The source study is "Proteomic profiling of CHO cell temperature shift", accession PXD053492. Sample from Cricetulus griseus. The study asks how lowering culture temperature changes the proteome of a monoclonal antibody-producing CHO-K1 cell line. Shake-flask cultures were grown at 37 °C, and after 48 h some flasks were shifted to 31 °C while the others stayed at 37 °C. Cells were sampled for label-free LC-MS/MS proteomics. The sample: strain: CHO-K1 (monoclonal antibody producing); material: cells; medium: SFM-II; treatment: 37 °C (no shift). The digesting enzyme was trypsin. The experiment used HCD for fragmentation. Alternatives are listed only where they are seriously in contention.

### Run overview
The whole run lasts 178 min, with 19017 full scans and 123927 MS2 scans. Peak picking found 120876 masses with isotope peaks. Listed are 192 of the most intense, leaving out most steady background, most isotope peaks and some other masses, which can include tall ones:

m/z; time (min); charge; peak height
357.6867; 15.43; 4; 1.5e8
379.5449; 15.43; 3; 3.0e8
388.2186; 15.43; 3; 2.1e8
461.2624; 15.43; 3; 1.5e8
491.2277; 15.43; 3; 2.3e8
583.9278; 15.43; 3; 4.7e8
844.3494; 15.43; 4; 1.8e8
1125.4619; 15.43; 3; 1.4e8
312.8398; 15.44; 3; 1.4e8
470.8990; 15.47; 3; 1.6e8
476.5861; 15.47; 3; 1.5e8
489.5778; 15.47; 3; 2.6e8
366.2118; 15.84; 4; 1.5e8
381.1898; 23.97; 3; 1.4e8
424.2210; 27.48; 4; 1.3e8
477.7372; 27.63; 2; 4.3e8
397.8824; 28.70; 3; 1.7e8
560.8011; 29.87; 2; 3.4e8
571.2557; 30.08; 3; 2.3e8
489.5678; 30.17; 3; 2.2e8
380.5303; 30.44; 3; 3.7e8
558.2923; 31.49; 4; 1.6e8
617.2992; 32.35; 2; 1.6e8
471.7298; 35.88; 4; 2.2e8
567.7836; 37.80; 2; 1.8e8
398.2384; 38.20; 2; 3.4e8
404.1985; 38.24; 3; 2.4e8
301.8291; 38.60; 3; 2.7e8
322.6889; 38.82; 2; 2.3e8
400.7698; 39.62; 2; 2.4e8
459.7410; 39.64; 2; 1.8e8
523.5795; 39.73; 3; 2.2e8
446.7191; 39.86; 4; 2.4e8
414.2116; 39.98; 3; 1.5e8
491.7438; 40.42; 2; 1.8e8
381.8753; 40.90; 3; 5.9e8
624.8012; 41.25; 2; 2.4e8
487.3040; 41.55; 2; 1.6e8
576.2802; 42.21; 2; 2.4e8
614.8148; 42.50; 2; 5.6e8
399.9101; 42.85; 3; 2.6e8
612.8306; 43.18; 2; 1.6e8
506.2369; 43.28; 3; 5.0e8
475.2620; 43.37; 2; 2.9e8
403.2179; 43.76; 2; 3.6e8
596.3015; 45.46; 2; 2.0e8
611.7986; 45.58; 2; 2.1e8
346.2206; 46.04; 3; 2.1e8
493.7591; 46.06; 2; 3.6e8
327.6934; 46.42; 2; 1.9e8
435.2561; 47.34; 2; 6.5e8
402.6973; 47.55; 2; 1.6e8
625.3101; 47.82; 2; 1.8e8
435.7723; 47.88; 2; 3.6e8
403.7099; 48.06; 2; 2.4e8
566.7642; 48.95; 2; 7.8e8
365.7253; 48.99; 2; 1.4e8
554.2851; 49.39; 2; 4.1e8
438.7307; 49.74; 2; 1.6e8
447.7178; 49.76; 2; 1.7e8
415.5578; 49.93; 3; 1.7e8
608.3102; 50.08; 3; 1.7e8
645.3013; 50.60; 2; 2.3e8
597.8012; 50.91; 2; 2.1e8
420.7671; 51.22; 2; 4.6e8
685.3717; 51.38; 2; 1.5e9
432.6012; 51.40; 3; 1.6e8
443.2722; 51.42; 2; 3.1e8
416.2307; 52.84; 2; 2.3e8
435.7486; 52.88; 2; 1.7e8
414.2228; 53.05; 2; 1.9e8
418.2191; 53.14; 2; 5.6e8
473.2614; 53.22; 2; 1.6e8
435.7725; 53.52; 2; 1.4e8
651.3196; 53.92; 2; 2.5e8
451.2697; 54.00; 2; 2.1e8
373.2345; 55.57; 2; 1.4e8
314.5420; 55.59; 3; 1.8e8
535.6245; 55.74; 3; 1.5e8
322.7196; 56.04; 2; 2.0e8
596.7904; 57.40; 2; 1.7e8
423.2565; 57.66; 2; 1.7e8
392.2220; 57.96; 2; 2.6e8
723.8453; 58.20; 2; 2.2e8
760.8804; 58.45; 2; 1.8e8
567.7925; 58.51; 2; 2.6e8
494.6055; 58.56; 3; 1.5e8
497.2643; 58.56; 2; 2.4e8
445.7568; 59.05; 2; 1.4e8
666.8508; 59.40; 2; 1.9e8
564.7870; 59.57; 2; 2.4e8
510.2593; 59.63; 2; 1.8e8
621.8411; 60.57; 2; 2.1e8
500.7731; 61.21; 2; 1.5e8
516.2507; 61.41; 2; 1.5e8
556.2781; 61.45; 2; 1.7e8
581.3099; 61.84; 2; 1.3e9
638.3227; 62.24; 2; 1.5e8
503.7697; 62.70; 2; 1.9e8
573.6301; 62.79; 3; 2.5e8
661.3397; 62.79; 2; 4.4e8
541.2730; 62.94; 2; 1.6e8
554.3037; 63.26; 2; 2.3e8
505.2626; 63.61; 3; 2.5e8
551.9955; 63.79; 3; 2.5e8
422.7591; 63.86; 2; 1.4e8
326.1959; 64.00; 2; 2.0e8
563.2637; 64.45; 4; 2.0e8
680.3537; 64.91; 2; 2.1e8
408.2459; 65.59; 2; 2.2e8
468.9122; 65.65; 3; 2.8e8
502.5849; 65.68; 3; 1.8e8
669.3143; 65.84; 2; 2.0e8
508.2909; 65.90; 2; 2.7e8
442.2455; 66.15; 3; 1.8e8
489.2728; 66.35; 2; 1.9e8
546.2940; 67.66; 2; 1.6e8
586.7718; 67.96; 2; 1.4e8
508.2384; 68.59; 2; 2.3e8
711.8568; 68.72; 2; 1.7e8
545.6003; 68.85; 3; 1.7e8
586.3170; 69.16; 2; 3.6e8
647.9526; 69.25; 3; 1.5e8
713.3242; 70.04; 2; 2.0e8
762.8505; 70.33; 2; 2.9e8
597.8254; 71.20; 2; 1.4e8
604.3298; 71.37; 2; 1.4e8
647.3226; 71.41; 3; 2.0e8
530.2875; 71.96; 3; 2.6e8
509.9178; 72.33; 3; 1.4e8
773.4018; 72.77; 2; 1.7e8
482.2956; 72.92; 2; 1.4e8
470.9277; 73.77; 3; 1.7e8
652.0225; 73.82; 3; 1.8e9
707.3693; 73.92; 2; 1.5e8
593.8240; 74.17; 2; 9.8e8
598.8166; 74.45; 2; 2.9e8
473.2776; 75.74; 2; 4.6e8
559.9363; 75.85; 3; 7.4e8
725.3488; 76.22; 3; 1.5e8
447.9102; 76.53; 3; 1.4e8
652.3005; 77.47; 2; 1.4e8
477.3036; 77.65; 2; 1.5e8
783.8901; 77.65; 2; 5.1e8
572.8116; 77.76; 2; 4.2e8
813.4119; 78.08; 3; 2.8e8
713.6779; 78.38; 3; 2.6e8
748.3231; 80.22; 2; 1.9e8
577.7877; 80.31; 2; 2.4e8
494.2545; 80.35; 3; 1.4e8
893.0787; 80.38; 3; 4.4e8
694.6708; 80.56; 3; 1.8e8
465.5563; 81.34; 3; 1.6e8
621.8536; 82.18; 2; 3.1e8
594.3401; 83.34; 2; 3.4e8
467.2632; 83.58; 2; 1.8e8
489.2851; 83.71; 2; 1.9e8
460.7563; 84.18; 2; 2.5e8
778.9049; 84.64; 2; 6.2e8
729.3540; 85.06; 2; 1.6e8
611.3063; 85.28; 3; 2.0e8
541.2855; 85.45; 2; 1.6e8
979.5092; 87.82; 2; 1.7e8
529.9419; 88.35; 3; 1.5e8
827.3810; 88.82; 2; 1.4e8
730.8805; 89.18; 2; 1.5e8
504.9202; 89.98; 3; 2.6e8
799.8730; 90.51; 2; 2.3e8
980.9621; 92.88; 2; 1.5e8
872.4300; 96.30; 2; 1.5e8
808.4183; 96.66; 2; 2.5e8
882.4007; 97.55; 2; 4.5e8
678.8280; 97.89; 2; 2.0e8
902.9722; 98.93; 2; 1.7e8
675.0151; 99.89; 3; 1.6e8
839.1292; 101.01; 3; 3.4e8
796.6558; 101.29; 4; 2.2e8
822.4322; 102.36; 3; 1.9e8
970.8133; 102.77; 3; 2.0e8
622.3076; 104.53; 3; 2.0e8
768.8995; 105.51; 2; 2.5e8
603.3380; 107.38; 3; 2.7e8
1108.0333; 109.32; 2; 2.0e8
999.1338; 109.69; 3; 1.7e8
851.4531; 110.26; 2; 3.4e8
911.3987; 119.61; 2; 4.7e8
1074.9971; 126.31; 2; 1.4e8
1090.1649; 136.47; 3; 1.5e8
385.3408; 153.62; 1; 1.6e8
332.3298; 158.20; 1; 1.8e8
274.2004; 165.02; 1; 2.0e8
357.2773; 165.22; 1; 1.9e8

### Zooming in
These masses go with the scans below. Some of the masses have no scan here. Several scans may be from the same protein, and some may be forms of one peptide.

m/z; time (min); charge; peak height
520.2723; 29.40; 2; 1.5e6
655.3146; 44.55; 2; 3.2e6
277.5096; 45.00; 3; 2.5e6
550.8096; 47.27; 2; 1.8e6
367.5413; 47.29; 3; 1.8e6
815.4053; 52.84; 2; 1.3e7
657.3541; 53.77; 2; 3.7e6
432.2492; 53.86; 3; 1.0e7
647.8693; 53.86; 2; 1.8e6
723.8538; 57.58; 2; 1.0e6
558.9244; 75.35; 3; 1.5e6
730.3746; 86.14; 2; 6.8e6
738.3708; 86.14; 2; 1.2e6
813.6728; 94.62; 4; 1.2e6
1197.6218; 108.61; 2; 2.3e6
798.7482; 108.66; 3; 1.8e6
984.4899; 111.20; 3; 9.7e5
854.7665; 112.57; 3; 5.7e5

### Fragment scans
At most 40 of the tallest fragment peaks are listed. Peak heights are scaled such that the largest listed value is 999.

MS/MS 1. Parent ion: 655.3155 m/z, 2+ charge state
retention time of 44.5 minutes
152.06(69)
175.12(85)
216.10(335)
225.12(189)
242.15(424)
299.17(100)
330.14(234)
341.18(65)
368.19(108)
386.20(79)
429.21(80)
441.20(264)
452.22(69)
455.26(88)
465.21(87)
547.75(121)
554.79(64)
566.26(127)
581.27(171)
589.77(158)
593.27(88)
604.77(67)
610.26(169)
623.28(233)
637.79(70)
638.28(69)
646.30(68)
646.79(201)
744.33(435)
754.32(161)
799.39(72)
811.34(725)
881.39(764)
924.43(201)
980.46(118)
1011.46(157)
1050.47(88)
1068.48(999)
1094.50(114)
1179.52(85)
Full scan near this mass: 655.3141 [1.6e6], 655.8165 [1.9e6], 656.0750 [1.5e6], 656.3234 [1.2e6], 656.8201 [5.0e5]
Matches: {"LQGSIGMGTC[+57.0215]ASK": "99%"}
Protein: Neuroblast differentiation-associated protein AHNAK isoform X20 (Ahnak, A0A9J7GVT0)
Peaks accounted for: 225.12 -> b(2)-NH3, 242.15 -> b(2), 299.17 -> b(3), 368.19 -> b(4)-H2O, 386.20 -> b(4), 465.21 -> y(4), 566.26 -> y(5), 589.77 -> y(12)-H2O++, 623.28 -> y(6), 754.32 -> y(7), 811.34 -> y(8), 924.43 -> y(9), 1011.46 -> y(10), 1050.47 -> y(11)-H2O, 1068.48 -> y(11), 1179.52 -> y(12)-NH3

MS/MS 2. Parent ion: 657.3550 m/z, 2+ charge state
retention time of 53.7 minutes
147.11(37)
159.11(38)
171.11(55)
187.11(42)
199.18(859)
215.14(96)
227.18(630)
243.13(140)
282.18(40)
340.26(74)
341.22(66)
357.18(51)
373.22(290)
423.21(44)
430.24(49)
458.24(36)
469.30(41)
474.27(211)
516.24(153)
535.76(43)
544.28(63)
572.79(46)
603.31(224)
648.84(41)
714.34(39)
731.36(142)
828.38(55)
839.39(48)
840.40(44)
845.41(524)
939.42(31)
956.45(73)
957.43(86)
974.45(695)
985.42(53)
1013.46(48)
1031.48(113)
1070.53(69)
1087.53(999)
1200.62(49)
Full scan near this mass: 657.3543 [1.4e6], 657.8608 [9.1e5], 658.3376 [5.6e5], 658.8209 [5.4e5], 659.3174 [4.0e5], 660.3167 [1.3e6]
Matches: {"LIIENQETPRT": "99%"}
Protein: Complex 1 LYR protein containing protein (Lyrm4, A0A061I9L9)
Peaks accounted for: 199.18 -> a(2), 215.14 -> int(IE-CO), 227.18 -> b(2), 243.13 -> int(IE), 340.26 -> b(3), 357.18 -> y(6)-H2O++, 373.22 -> y(3), 423.21 -> y(7)++, 469.30 -> b(4), 474.27 -> y(4), 544.28 -> y(9)++, 603.31 -> y(5), 648.84 -> p-NH3++, 714.34 -> y(6)-NH3, 731.36 -> y(6), 828.38 -> y(7)-NH3, 845.41 -> y(7), 956.45 -> y(8)-H2O, 957.43 -> y(8)-NH3, 974.45 -> y(8), 1087.53 -> y(9), 1200.62 -> y(10)

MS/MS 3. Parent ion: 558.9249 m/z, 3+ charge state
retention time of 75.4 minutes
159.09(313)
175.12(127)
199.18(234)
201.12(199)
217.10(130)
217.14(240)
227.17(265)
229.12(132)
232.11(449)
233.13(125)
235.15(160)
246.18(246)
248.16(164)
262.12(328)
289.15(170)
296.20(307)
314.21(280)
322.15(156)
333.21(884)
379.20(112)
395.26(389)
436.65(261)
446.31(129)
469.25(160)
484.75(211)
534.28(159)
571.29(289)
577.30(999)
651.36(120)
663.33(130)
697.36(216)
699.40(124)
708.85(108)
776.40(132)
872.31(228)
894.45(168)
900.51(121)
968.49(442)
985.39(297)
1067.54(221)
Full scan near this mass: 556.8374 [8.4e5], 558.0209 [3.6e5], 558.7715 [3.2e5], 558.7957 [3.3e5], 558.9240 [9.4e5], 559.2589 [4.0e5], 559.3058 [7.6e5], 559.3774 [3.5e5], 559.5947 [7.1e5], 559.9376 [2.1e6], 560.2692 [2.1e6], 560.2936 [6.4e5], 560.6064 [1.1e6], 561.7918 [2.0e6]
Matches: {"C[+57.0215]VDDHMNLIPTMTK": "90%"}
Protein: Protein FAM136A (Fam136a, A0A3L7GSN2)
Peaks accounted for: 232.11 -> a(2), 248.16 -> y(2), 289.15 -> y(5)++, 379.20 -> y(3), 436.65 -> b(7)++, 577.30 -> y(5), 872.31 -> b(7), 985.39 -> b(8)

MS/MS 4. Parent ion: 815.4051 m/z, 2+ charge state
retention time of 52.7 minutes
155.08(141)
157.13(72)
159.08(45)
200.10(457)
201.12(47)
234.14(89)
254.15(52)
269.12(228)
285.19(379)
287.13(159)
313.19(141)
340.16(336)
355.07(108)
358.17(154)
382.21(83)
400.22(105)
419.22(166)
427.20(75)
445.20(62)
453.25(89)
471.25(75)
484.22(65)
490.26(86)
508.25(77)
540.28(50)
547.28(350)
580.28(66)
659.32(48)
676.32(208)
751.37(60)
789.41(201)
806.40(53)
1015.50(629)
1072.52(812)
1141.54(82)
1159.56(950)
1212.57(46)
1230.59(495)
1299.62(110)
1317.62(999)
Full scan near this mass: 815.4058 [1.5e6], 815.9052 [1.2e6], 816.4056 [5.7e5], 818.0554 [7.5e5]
Matches: {"AGAISASGPELEGAGQSK": "99%"}
Protein: Neuroblast differentiation-associated protein AHNAK isoform X20 (Ahnak, A0A9J7GVT0)
Peaks accounted for: 155.08 -> int(GP), 159.08 -> int(SA), 200.10 -> b(3), 201.12 -> int(IS), 234.14 -> y(2), 285.19 -> a(4), 313.19 -> b(4), 382.21 -> b(5)-H2O, 400.22 -> b(5), 419.22 -> y(4), 453.25 -> b(6)-H2O, 471.25 -> b(6), 490.26 -> y(5), 508.25 -> y(10)++, 540.28 -> b(7)-H2O, 547.28 -> y(6), 580.28 -> y(12)++, 659.32 -> y(14)++, 676.32 -> y(7), 751.37 -> y(16)++, 789.41 -> y(8), 806.40 -> p-H2O++, 1015.50 -> y(10), 1072.52 -> y(11), 1141.54 -> y(12)-H2O, 1159.56 -> y(12), 1212.57 -> y(13)-H2O, 1230.59 -> y(13), 1299.62 -> y(14)-H2O, 1317.62 -> y(14)

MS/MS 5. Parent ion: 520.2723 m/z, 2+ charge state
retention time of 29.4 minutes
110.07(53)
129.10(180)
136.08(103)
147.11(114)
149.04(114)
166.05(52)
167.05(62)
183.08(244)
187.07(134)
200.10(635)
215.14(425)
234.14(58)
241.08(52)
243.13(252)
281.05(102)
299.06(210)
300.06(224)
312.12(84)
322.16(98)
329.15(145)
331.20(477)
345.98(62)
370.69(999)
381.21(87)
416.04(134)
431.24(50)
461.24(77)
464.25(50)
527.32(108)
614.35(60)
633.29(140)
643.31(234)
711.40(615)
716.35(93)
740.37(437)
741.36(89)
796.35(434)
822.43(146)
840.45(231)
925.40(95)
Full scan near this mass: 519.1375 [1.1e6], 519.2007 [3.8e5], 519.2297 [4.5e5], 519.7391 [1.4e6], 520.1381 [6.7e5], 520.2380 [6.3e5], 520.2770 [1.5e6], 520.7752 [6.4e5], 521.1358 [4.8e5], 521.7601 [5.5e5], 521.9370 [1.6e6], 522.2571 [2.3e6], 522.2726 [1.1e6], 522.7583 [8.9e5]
Matches: {"AQEPSPVPSK": "99%"}
Protein: Replication factor C subunit 2 (Rfc2, A0A9J7JIC1)
Peaks accounted for: 129.10 -> y(1)-H2O, 147.11 -> y(1), 183.08 -> b(2)-NH3, 200.10 -> b(2), 234.14 -> y(2), 312.12 -> b(3)-NH3, 329.15 -> b(3), 331.20 -> y(3), 381.21 -> int(PSPV), 527.32 -> y(5), 614.35 -> y(6), 711.40 -> y(7), 822.43 -> y(8)-H2O, 840.45 -> y(8)

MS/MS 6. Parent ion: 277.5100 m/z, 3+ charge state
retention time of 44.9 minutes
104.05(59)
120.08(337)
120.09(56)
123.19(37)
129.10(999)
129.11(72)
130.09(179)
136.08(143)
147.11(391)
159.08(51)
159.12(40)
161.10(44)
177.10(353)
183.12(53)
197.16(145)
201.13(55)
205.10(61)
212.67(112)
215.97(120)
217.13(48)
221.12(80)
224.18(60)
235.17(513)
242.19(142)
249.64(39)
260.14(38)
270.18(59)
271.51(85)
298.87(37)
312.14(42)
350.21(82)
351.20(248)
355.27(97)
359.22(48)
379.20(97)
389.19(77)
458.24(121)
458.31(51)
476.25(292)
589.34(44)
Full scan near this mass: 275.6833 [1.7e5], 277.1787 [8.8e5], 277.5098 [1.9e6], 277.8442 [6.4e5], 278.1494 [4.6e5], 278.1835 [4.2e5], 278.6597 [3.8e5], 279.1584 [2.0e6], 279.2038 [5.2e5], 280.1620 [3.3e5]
Matches: {"IKIPTMK": "99%"}
Protein: Neuroblast differentiation-associated protein AHNAK isoform X20 (Ahnak, A0A9J7GVT0)
Peaks accounted for: 104.05 -> imm(M), 129.10 -> y(1)-H2O, 130.09 -> y(1)-NH3, 147.11 -> y(1), 224.18 -> b(2)-H2O, 242.19 -> b(2), 260.14 -> y(2)-H2O, 271.51 -> p-H2O+++, 350.21 -> y(6)-H2O++, 355.27 -> b(3), 359.22 -> y(6)++, 379.20 -> y(3), 458.24 -> y(4)-H2O, 476.25 -> y(4), 589.34 -> y(5)

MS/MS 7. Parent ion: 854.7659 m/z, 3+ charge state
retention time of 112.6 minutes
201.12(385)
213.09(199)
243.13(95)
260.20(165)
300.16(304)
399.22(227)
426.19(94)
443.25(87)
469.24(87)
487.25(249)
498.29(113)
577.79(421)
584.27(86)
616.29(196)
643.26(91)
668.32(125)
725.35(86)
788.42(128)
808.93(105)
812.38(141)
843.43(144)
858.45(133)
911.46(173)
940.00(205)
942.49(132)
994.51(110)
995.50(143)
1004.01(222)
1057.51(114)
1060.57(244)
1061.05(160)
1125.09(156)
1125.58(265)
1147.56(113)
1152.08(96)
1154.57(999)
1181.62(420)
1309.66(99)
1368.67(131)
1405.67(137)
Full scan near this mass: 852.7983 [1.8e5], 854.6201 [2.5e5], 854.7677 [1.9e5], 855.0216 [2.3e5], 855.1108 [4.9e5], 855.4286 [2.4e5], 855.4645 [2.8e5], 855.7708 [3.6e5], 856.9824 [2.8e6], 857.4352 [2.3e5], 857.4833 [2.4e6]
Matches: {"ADIVVSGPQVDIDVPDVNIEGPDAK": "90%"}
Protein: a variant or close relative of Neuroblast differentiation-associated protein AHNAK isoform X20 (Ahnak, A0A9J7GVT0)
Peaks accounted for: 201.12 -> y(2)-NH3, 213.09 -> int(PD), 243.13 -> int(IE), 300.16 -> b(3), 399.22 -> b(4), 426.19 -> int(PDVN), 469.24 -> y(5)-H2O, 487.25 -> y(5), 498.29 -> b(5), 577.79 -> y(11)++, 616.29 -> y(6), 668.32 -> int(PQVDID), 843.43 -> y(8), 942.49 -> y(9), 1057.51 -> y(10), 1154.57 -> y(11), 1309.66 -> b(13), 1368.67 -> y(13)

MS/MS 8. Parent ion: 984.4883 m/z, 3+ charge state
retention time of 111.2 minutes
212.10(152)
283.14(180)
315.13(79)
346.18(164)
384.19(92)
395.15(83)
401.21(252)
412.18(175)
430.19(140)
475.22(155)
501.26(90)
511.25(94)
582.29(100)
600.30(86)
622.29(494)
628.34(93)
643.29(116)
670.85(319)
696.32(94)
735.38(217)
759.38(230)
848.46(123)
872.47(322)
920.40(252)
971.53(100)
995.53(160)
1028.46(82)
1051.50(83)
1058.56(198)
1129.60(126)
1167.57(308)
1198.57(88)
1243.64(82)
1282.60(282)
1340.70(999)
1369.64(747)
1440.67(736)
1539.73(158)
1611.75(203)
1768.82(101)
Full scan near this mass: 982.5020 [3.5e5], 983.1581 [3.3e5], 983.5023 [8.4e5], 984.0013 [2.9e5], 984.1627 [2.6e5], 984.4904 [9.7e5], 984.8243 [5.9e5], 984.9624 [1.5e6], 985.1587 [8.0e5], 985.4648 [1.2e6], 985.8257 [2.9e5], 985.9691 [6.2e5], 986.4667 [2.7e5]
Matches: {"VAPPSADLDQGFQEGVPNASVIMQVPER": "90%"}
Protein: Mitochondrial fission factor (Mff, A0A9J7J7F7)
Peaks accounted for: 283.14 -> int(PNA), 315.13 -> int(QEG), 384.19 -> y(3)-NH3, 401.21 -> y(3), 628.34 -> y(5), 670.85 -> y(12)++, 759.38 -> y(6), 872.47 -> y(7), 971.53 -> y(8), 1051.50 -> b(11), 1058.56 -> y(9), 1129.60 -> y(10), 1198.57 -> b(12), 1243.64 -> y(11), 1340.70 -> y(12), 1611.75 -> b(16)

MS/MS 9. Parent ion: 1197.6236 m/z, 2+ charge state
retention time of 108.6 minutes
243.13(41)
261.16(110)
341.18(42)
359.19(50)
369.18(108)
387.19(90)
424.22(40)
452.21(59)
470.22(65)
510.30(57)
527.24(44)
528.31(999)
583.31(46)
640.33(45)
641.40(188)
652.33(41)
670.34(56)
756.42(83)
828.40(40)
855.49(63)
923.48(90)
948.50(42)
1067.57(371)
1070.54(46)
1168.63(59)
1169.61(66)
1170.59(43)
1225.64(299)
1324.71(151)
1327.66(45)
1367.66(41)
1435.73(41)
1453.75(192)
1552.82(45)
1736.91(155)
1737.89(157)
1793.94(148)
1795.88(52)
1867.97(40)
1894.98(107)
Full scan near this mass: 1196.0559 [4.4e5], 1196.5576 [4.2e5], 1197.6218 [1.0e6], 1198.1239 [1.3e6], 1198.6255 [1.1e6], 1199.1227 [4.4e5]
Matches: {"IEGSITGPSVEVGTPDVDIPGLGGK": "99%"}
Protein: Neuroblast differentiation-associated protein AHNAK isoform X20 (Ahnak, A0A9J7GVT0)
Peaks accounted for: 243.13 -> b(2), 261.16 -> y(3), 341.18 -> int(GPSV), 359.19 -> a(4), 369.18 -> b(4)-H2O, 387.19 -> b(4), 528.31 -> y(6), 583.31 -> b(6)-H2O, 640.33 -> b(7)-H2O, 641.40 -> y(7), 756.42 -> y(8), 855.49 -> y(9), 923.48 -> b(10)-H2O, 1067.57 -> y(11), 1070.54 -> b(11), 1168.63 -> y(12), 1169.61 -> b(12), 1225.64 -> y(13), 1324.71 -> y(14), 1327.66 -> b(14), 1435.73 -> y(15)-H2O, 1453.75 -> y(15), 1552.82 -> y(16), 1736.91 -> y(18), 1793.94 -> y(19), 1894.98 -> y(20)

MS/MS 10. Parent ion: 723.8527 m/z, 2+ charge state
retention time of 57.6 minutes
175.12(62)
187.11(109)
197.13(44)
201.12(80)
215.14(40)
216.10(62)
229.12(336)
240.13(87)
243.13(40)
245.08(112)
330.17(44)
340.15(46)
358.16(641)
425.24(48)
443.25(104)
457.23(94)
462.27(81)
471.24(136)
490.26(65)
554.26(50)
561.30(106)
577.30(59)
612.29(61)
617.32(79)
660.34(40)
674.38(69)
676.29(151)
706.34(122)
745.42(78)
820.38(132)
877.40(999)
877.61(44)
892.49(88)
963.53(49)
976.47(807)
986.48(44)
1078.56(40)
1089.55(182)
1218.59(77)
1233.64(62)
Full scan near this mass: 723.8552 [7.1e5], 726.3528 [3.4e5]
Matches: {"LDEIVGNEDTVSR": "99%"}
Protein: Replication factor C subunit 2 (Rfc2, A0A9J7JIC1)
Peaks accounted for: 175.12 -> y(1), 187.11 -> int(VS), 201.12 -> a(2), 215.14 -> int(EI-CO), 229.12 -> b(2), 243.13 -> int(EI), 245.08 -> int(DE), 330.17 -> a(3), 340.15 -> b(3)-H2O, 358.16 -> b(3), 443.25 -> a(4), 457.23 -> int(DEIV), 462.27 -> y(4), 471.24 -> b(4), 577.30 -> y(5), 706.34 -> y(6), 820.38 -> y(7), 877.40 -> y(8), 976.47 -> y(9), 1089.55 -> y(10), 1218.59 -> y(11)

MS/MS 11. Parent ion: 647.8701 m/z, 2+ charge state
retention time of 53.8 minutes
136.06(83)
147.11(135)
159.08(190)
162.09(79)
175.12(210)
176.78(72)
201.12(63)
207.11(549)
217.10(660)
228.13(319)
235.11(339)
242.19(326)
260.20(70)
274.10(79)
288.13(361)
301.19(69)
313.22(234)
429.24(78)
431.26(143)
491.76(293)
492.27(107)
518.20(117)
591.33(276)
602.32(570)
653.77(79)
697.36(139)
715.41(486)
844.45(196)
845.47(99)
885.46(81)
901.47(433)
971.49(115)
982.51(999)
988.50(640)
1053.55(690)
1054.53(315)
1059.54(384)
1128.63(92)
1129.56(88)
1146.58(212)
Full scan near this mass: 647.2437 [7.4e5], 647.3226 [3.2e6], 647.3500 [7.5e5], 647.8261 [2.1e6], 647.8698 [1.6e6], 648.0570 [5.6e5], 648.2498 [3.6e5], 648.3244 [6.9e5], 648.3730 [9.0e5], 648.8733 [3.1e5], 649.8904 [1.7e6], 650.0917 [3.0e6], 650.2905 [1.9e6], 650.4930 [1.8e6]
Matches: {"IKAPELDVQGPK": "99%"}
Protein: Neuroblast differentiation-associated protein AHNAK isoform X20 (Ahnak, A0A9J7GVT0)
Peaks accounted for: 147.11 -> y(1), 242.19 -> b(2), 301.19 -> y(3), 313.22 -> b(3), 429.24 -> y(4), 491.76 -> y(9)++, 591.33 -> y(11)++, 885.46 -> y(8), 982.51 -> y(9), 1053.55 -> y(10)
Another precursor seems to contribute: FSASGELGNGNIK [z=2] - 235.11 -> b(2), 260.20 -> y(2), 431.26 -> y(4), 602.32 -> y(6), 715.41 -> y(7), 844.45 -> y(8), 901.47 -> y(9), 988.50 -> y(10), 1059.54 -> y(11), 1146.58 -> y(12)

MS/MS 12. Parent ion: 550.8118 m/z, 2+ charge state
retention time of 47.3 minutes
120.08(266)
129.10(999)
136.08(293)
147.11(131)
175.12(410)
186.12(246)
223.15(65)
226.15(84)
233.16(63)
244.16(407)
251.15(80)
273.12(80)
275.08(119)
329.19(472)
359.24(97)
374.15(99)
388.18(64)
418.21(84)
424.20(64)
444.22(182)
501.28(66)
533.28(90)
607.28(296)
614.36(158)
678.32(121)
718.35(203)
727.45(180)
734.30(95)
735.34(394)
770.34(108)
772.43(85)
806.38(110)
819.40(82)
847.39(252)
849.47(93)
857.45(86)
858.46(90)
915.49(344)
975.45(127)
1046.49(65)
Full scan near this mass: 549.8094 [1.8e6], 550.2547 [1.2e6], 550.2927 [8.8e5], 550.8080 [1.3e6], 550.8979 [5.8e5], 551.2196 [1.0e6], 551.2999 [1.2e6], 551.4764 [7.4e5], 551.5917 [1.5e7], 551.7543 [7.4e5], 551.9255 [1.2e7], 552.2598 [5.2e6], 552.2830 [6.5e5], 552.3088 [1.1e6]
Matches: {"GKGGVDVMLPK": "90%"}
Protein: Neuroblast differentiation-associated protein AHNAK isoform X20 (Ahnak, A0A9J7GVT0)
Peaks accounted for: 129.10 -> y(1)-H2O, 147.11 -> y(1), 186.12 -> b(2), 226.15 -> y(2)-H2O, 244.16 -> y(2), 857.45 -> b(9), 858.46 -> b(9) 13C, 915.49 -> y(9)
Another precursor seems to contribute: IFRDGEEAGAYDGPR [z=3] - 175.12 -> y(1), 329.19 -> y(3), 444.22 -> y(4), 607.28 -> y(5), 678.32 -> y(6), 718.35 -> b(6), 735.34 -> y(7), 806.38 -> y(8), 847.39 -> b(7), 975.45 -> b(9), 1046.49 -> b(10)

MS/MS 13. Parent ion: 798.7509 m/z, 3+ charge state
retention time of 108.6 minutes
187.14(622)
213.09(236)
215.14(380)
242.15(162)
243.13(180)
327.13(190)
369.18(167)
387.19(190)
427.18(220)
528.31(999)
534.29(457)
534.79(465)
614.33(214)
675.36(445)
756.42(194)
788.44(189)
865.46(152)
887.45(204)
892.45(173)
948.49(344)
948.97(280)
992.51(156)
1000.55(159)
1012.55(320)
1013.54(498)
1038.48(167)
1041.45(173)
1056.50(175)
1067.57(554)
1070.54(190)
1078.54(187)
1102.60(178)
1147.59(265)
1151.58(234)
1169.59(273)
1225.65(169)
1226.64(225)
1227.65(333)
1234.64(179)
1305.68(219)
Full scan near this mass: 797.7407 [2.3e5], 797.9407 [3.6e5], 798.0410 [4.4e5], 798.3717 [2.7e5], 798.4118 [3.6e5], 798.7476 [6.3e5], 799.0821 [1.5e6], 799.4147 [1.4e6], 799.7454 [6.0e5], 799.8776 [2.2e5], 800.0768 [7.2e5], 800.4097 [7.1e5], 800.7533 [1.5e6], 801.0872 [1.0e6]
The same neutral mass as scan 9, at another charge and at about the same time. Recurring here: that scan's b(2), b(4), b(11), b(12), y(6), y(8), y(11) and y(13).
Matches: {"IEGSITGPSVEVGTPDVDIPGLGGK": "90%"}
Protein: Neuroblast differentiation-associated protein AHNAK isoform X20 (Ahnak, A0A9J7GVT0)
Peaks accounted for: 215.14 -> a(2), 243.13 -> b(2), 369.18 -> b(4)-H2O, 387.19 -> b(4), 427.18 -> int(PDVD), 528.31 -> y(6), 534.29 -> y(11)++, 534.79 -> y(11)++ 13C, 756.42 -> y(8), 1067.57 -> y(11), 1070.54 -> b(11), 1151.58 -> b(12)-H2O, 1169.59 -> b(12), 1225.65 -> y(13), 1226.64 -> b(13), 1227.65 -> b(13) 13C

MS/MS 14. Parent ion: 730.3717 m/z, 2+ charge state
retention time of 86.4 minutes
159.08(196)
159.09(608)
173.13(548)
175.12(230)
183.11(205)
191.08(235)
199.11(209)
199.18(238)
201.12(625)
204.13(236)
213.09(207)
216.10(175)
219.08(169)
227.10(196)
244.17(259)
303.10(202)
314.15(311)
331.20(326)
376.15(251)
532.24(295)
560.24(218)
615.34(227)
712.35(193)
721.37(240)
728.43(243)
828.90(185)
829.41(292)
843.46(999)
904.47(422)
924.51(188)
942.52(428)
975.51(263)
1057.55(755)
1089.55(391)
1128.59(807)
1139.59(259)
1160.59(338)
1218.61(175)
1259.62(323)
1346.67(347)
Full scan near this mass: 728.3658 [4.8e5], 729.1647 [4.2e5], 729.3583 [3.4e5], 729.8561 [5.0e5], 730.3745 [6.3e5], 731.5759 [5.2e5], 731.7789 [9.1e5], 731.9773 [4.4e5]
Matches: {"ISMADVDLNVASPK": "99%"}
Protein: Neuroblast differentiation-associated protein AHNAK isoform X20 (Ahnak, A0A9J7GVT0)
Peaks accounted for: 159.08 -> int(AS), 173.13 -> a(2), 183.11 -> b(2)-H2O, 191.08 -> int(SM-CO), 201.12 -> b(2), 219.08 -> int(SM), 244.17 -> y(2), 314.15 -> b(3)-H2O, 331.20 -> y(3), 615.34 -> y(6), 721.37 -> p-H2O++, 728.43 -> y(7), 843.46 -> y(8), 924.51 -> y(9)-H2O, 942.52 -> y(9), 1057.55 -> y(10), 1128.59 -> y(11), 1259.62 -> y(12), 1346.67 -> y(13)

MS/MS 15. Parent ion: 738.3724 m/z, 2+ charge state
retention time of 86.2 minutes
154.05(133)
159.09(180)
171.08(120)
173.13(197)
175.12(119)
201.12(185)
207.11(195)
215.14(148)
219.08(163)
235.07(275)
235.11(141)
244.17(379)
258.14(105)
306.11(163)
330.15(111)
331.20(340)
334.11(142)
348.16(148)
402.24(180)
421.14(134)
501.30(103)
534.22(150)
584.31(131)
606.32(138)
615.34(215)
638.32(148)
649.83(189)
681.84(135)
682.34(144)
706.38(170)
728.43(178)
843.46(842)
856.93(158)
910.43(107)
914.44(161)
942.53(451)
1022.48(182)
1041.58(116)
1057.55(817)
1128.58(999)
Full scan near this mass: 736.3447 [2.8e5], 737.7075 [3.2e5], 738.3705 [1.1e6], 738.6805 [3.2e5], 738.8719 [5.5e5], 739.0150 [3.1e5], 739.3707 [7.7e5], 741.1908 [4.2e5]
Relative to scan 14, the neutral mass is about 16.00 Da heavier. The peaks in common include that scan's y(2), y(3), y(6), y(7), y(8), y(9), y(10) and y(11).
Matches: {"ISM[+15.9949]ADVDLNVASPK": "99%"}
Protein: Neuroblast differentiation-associated protein AHNAK isoform X20 (Ahnak, A0A9J7GVT0)
Peaks accounted for: 173.13 -> a(2), 201.12 -> b(2), 219.08 -> int(M[+15.9949]A), 235.07 -> int(SM[+15.9949]), 244.17 -> y(2), 258.14 -> int(VAS), 306.11 -> int(SM[+15.9949]A), 330.15 -> b(3)-H2O, 331.20 -> y(3), 334.11 -> int(M[+15.9949]AD), 348.16 -> b(3), 402.24 -> y(4), 421.14 -> int(SM[+15.9949]AD), 501.30 -> y(5), 534.22 -> b(5), 606.32 -> y(12)-CH4SO++, 615.34 -> y(6), 638.32 -> y(12)++, 649.83 -> y(13)-CH4SO++, 681.84 -> y(13)++, 682.34 -> y(13)++ 13C, 706.38 -> p-CH4SO++, 728.43 -> y(7), 843.46 -> y(8), 942.53 -> y(9), 1057.55 -> y(10), 1128.58 -> y(11)

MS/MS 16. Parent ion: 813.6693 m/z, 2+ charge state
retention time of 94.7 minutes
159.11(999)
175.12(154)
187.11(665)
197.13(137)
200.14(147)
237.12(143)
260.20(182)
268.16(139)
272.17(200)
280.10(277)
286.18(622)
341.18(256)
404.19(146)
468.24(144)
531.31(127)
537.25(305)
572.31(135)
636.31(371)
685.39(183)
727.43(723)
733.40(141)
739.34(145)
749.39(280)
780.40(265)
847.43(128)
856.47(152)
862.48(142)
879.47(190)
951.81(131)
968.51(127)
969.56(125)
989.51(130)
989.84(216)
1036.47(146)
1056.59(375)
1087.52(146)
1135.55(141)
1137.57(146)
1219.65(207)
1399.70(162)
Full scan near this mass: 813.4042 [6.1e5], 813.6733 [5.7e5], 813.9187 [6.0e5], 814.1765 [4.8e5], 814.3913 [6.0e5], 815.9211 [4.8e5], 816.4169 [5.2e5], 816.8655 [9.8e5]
Matches: unknown

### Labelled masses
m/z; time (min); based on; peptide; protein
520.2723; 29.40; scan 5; AQEPSPVPSK; Rfc2
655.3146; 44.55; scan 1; LQGSIGMGTC[+57.0215]ASK; Ahnak
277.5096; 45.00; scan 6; IKIPTMK; Ahnak
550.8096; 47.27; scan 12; GKGGVDVMLPK; Ahnak
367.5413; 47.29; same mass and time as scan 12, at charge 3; GKGGVDVMLPK; Ahnak
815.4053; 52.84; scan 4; AGAISASGPELEGAGQSK; Ahnak
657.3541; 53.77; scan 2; LIIENQETPRT; Lyrm4
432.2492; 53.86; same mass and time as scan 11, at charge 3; IKAPELDVQGPK; Ahnak
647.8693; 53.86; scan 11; IKAPELDVQGPK; Ahnak
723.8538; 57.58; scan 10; LDEIVGNEDTVSR; Rfc2
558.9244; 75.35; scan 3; C[+57.0215]VDDHMNLIPTMTK; Fam136a
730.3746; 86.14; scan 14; ISMADVDLNVASPK; Ahnak
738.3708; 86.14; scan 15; ISM[+15.9949]ADVDLNVASPK; Ahnak
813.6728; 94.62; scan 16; not assigned; -
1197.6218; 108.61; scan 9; IEGSITGPSVEVGTPDVDIPGLGGK; Ahnak
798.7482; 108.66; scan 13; IEGSITGPSVEVGTPDVDIPGLGGK; Ahnak
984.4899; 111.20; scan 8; VAPPSADLDQGFQEGVPNASVIMQVPER; Mff
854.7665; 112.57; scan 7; ADIVVSGPQVDIDVPDVNIEGPDAK; a variant or close relative of Ahnak

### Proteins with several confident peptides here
- Scans 1, 4, 6, 7, 9, 11, 12, 13, 14 and 15: 8 peptides of Neuroblast differentiation-associated protein AHNAK isoform X20 (Ahnak, A0A9J7GVT0) or of its close relatives.
- Scans 5 and 10: 2 peptides of Replication factor C subunit 2 (Rfc2, A0A9J7JIC1). These scans cover residues 15-24 and 45-57 of its 392 residues.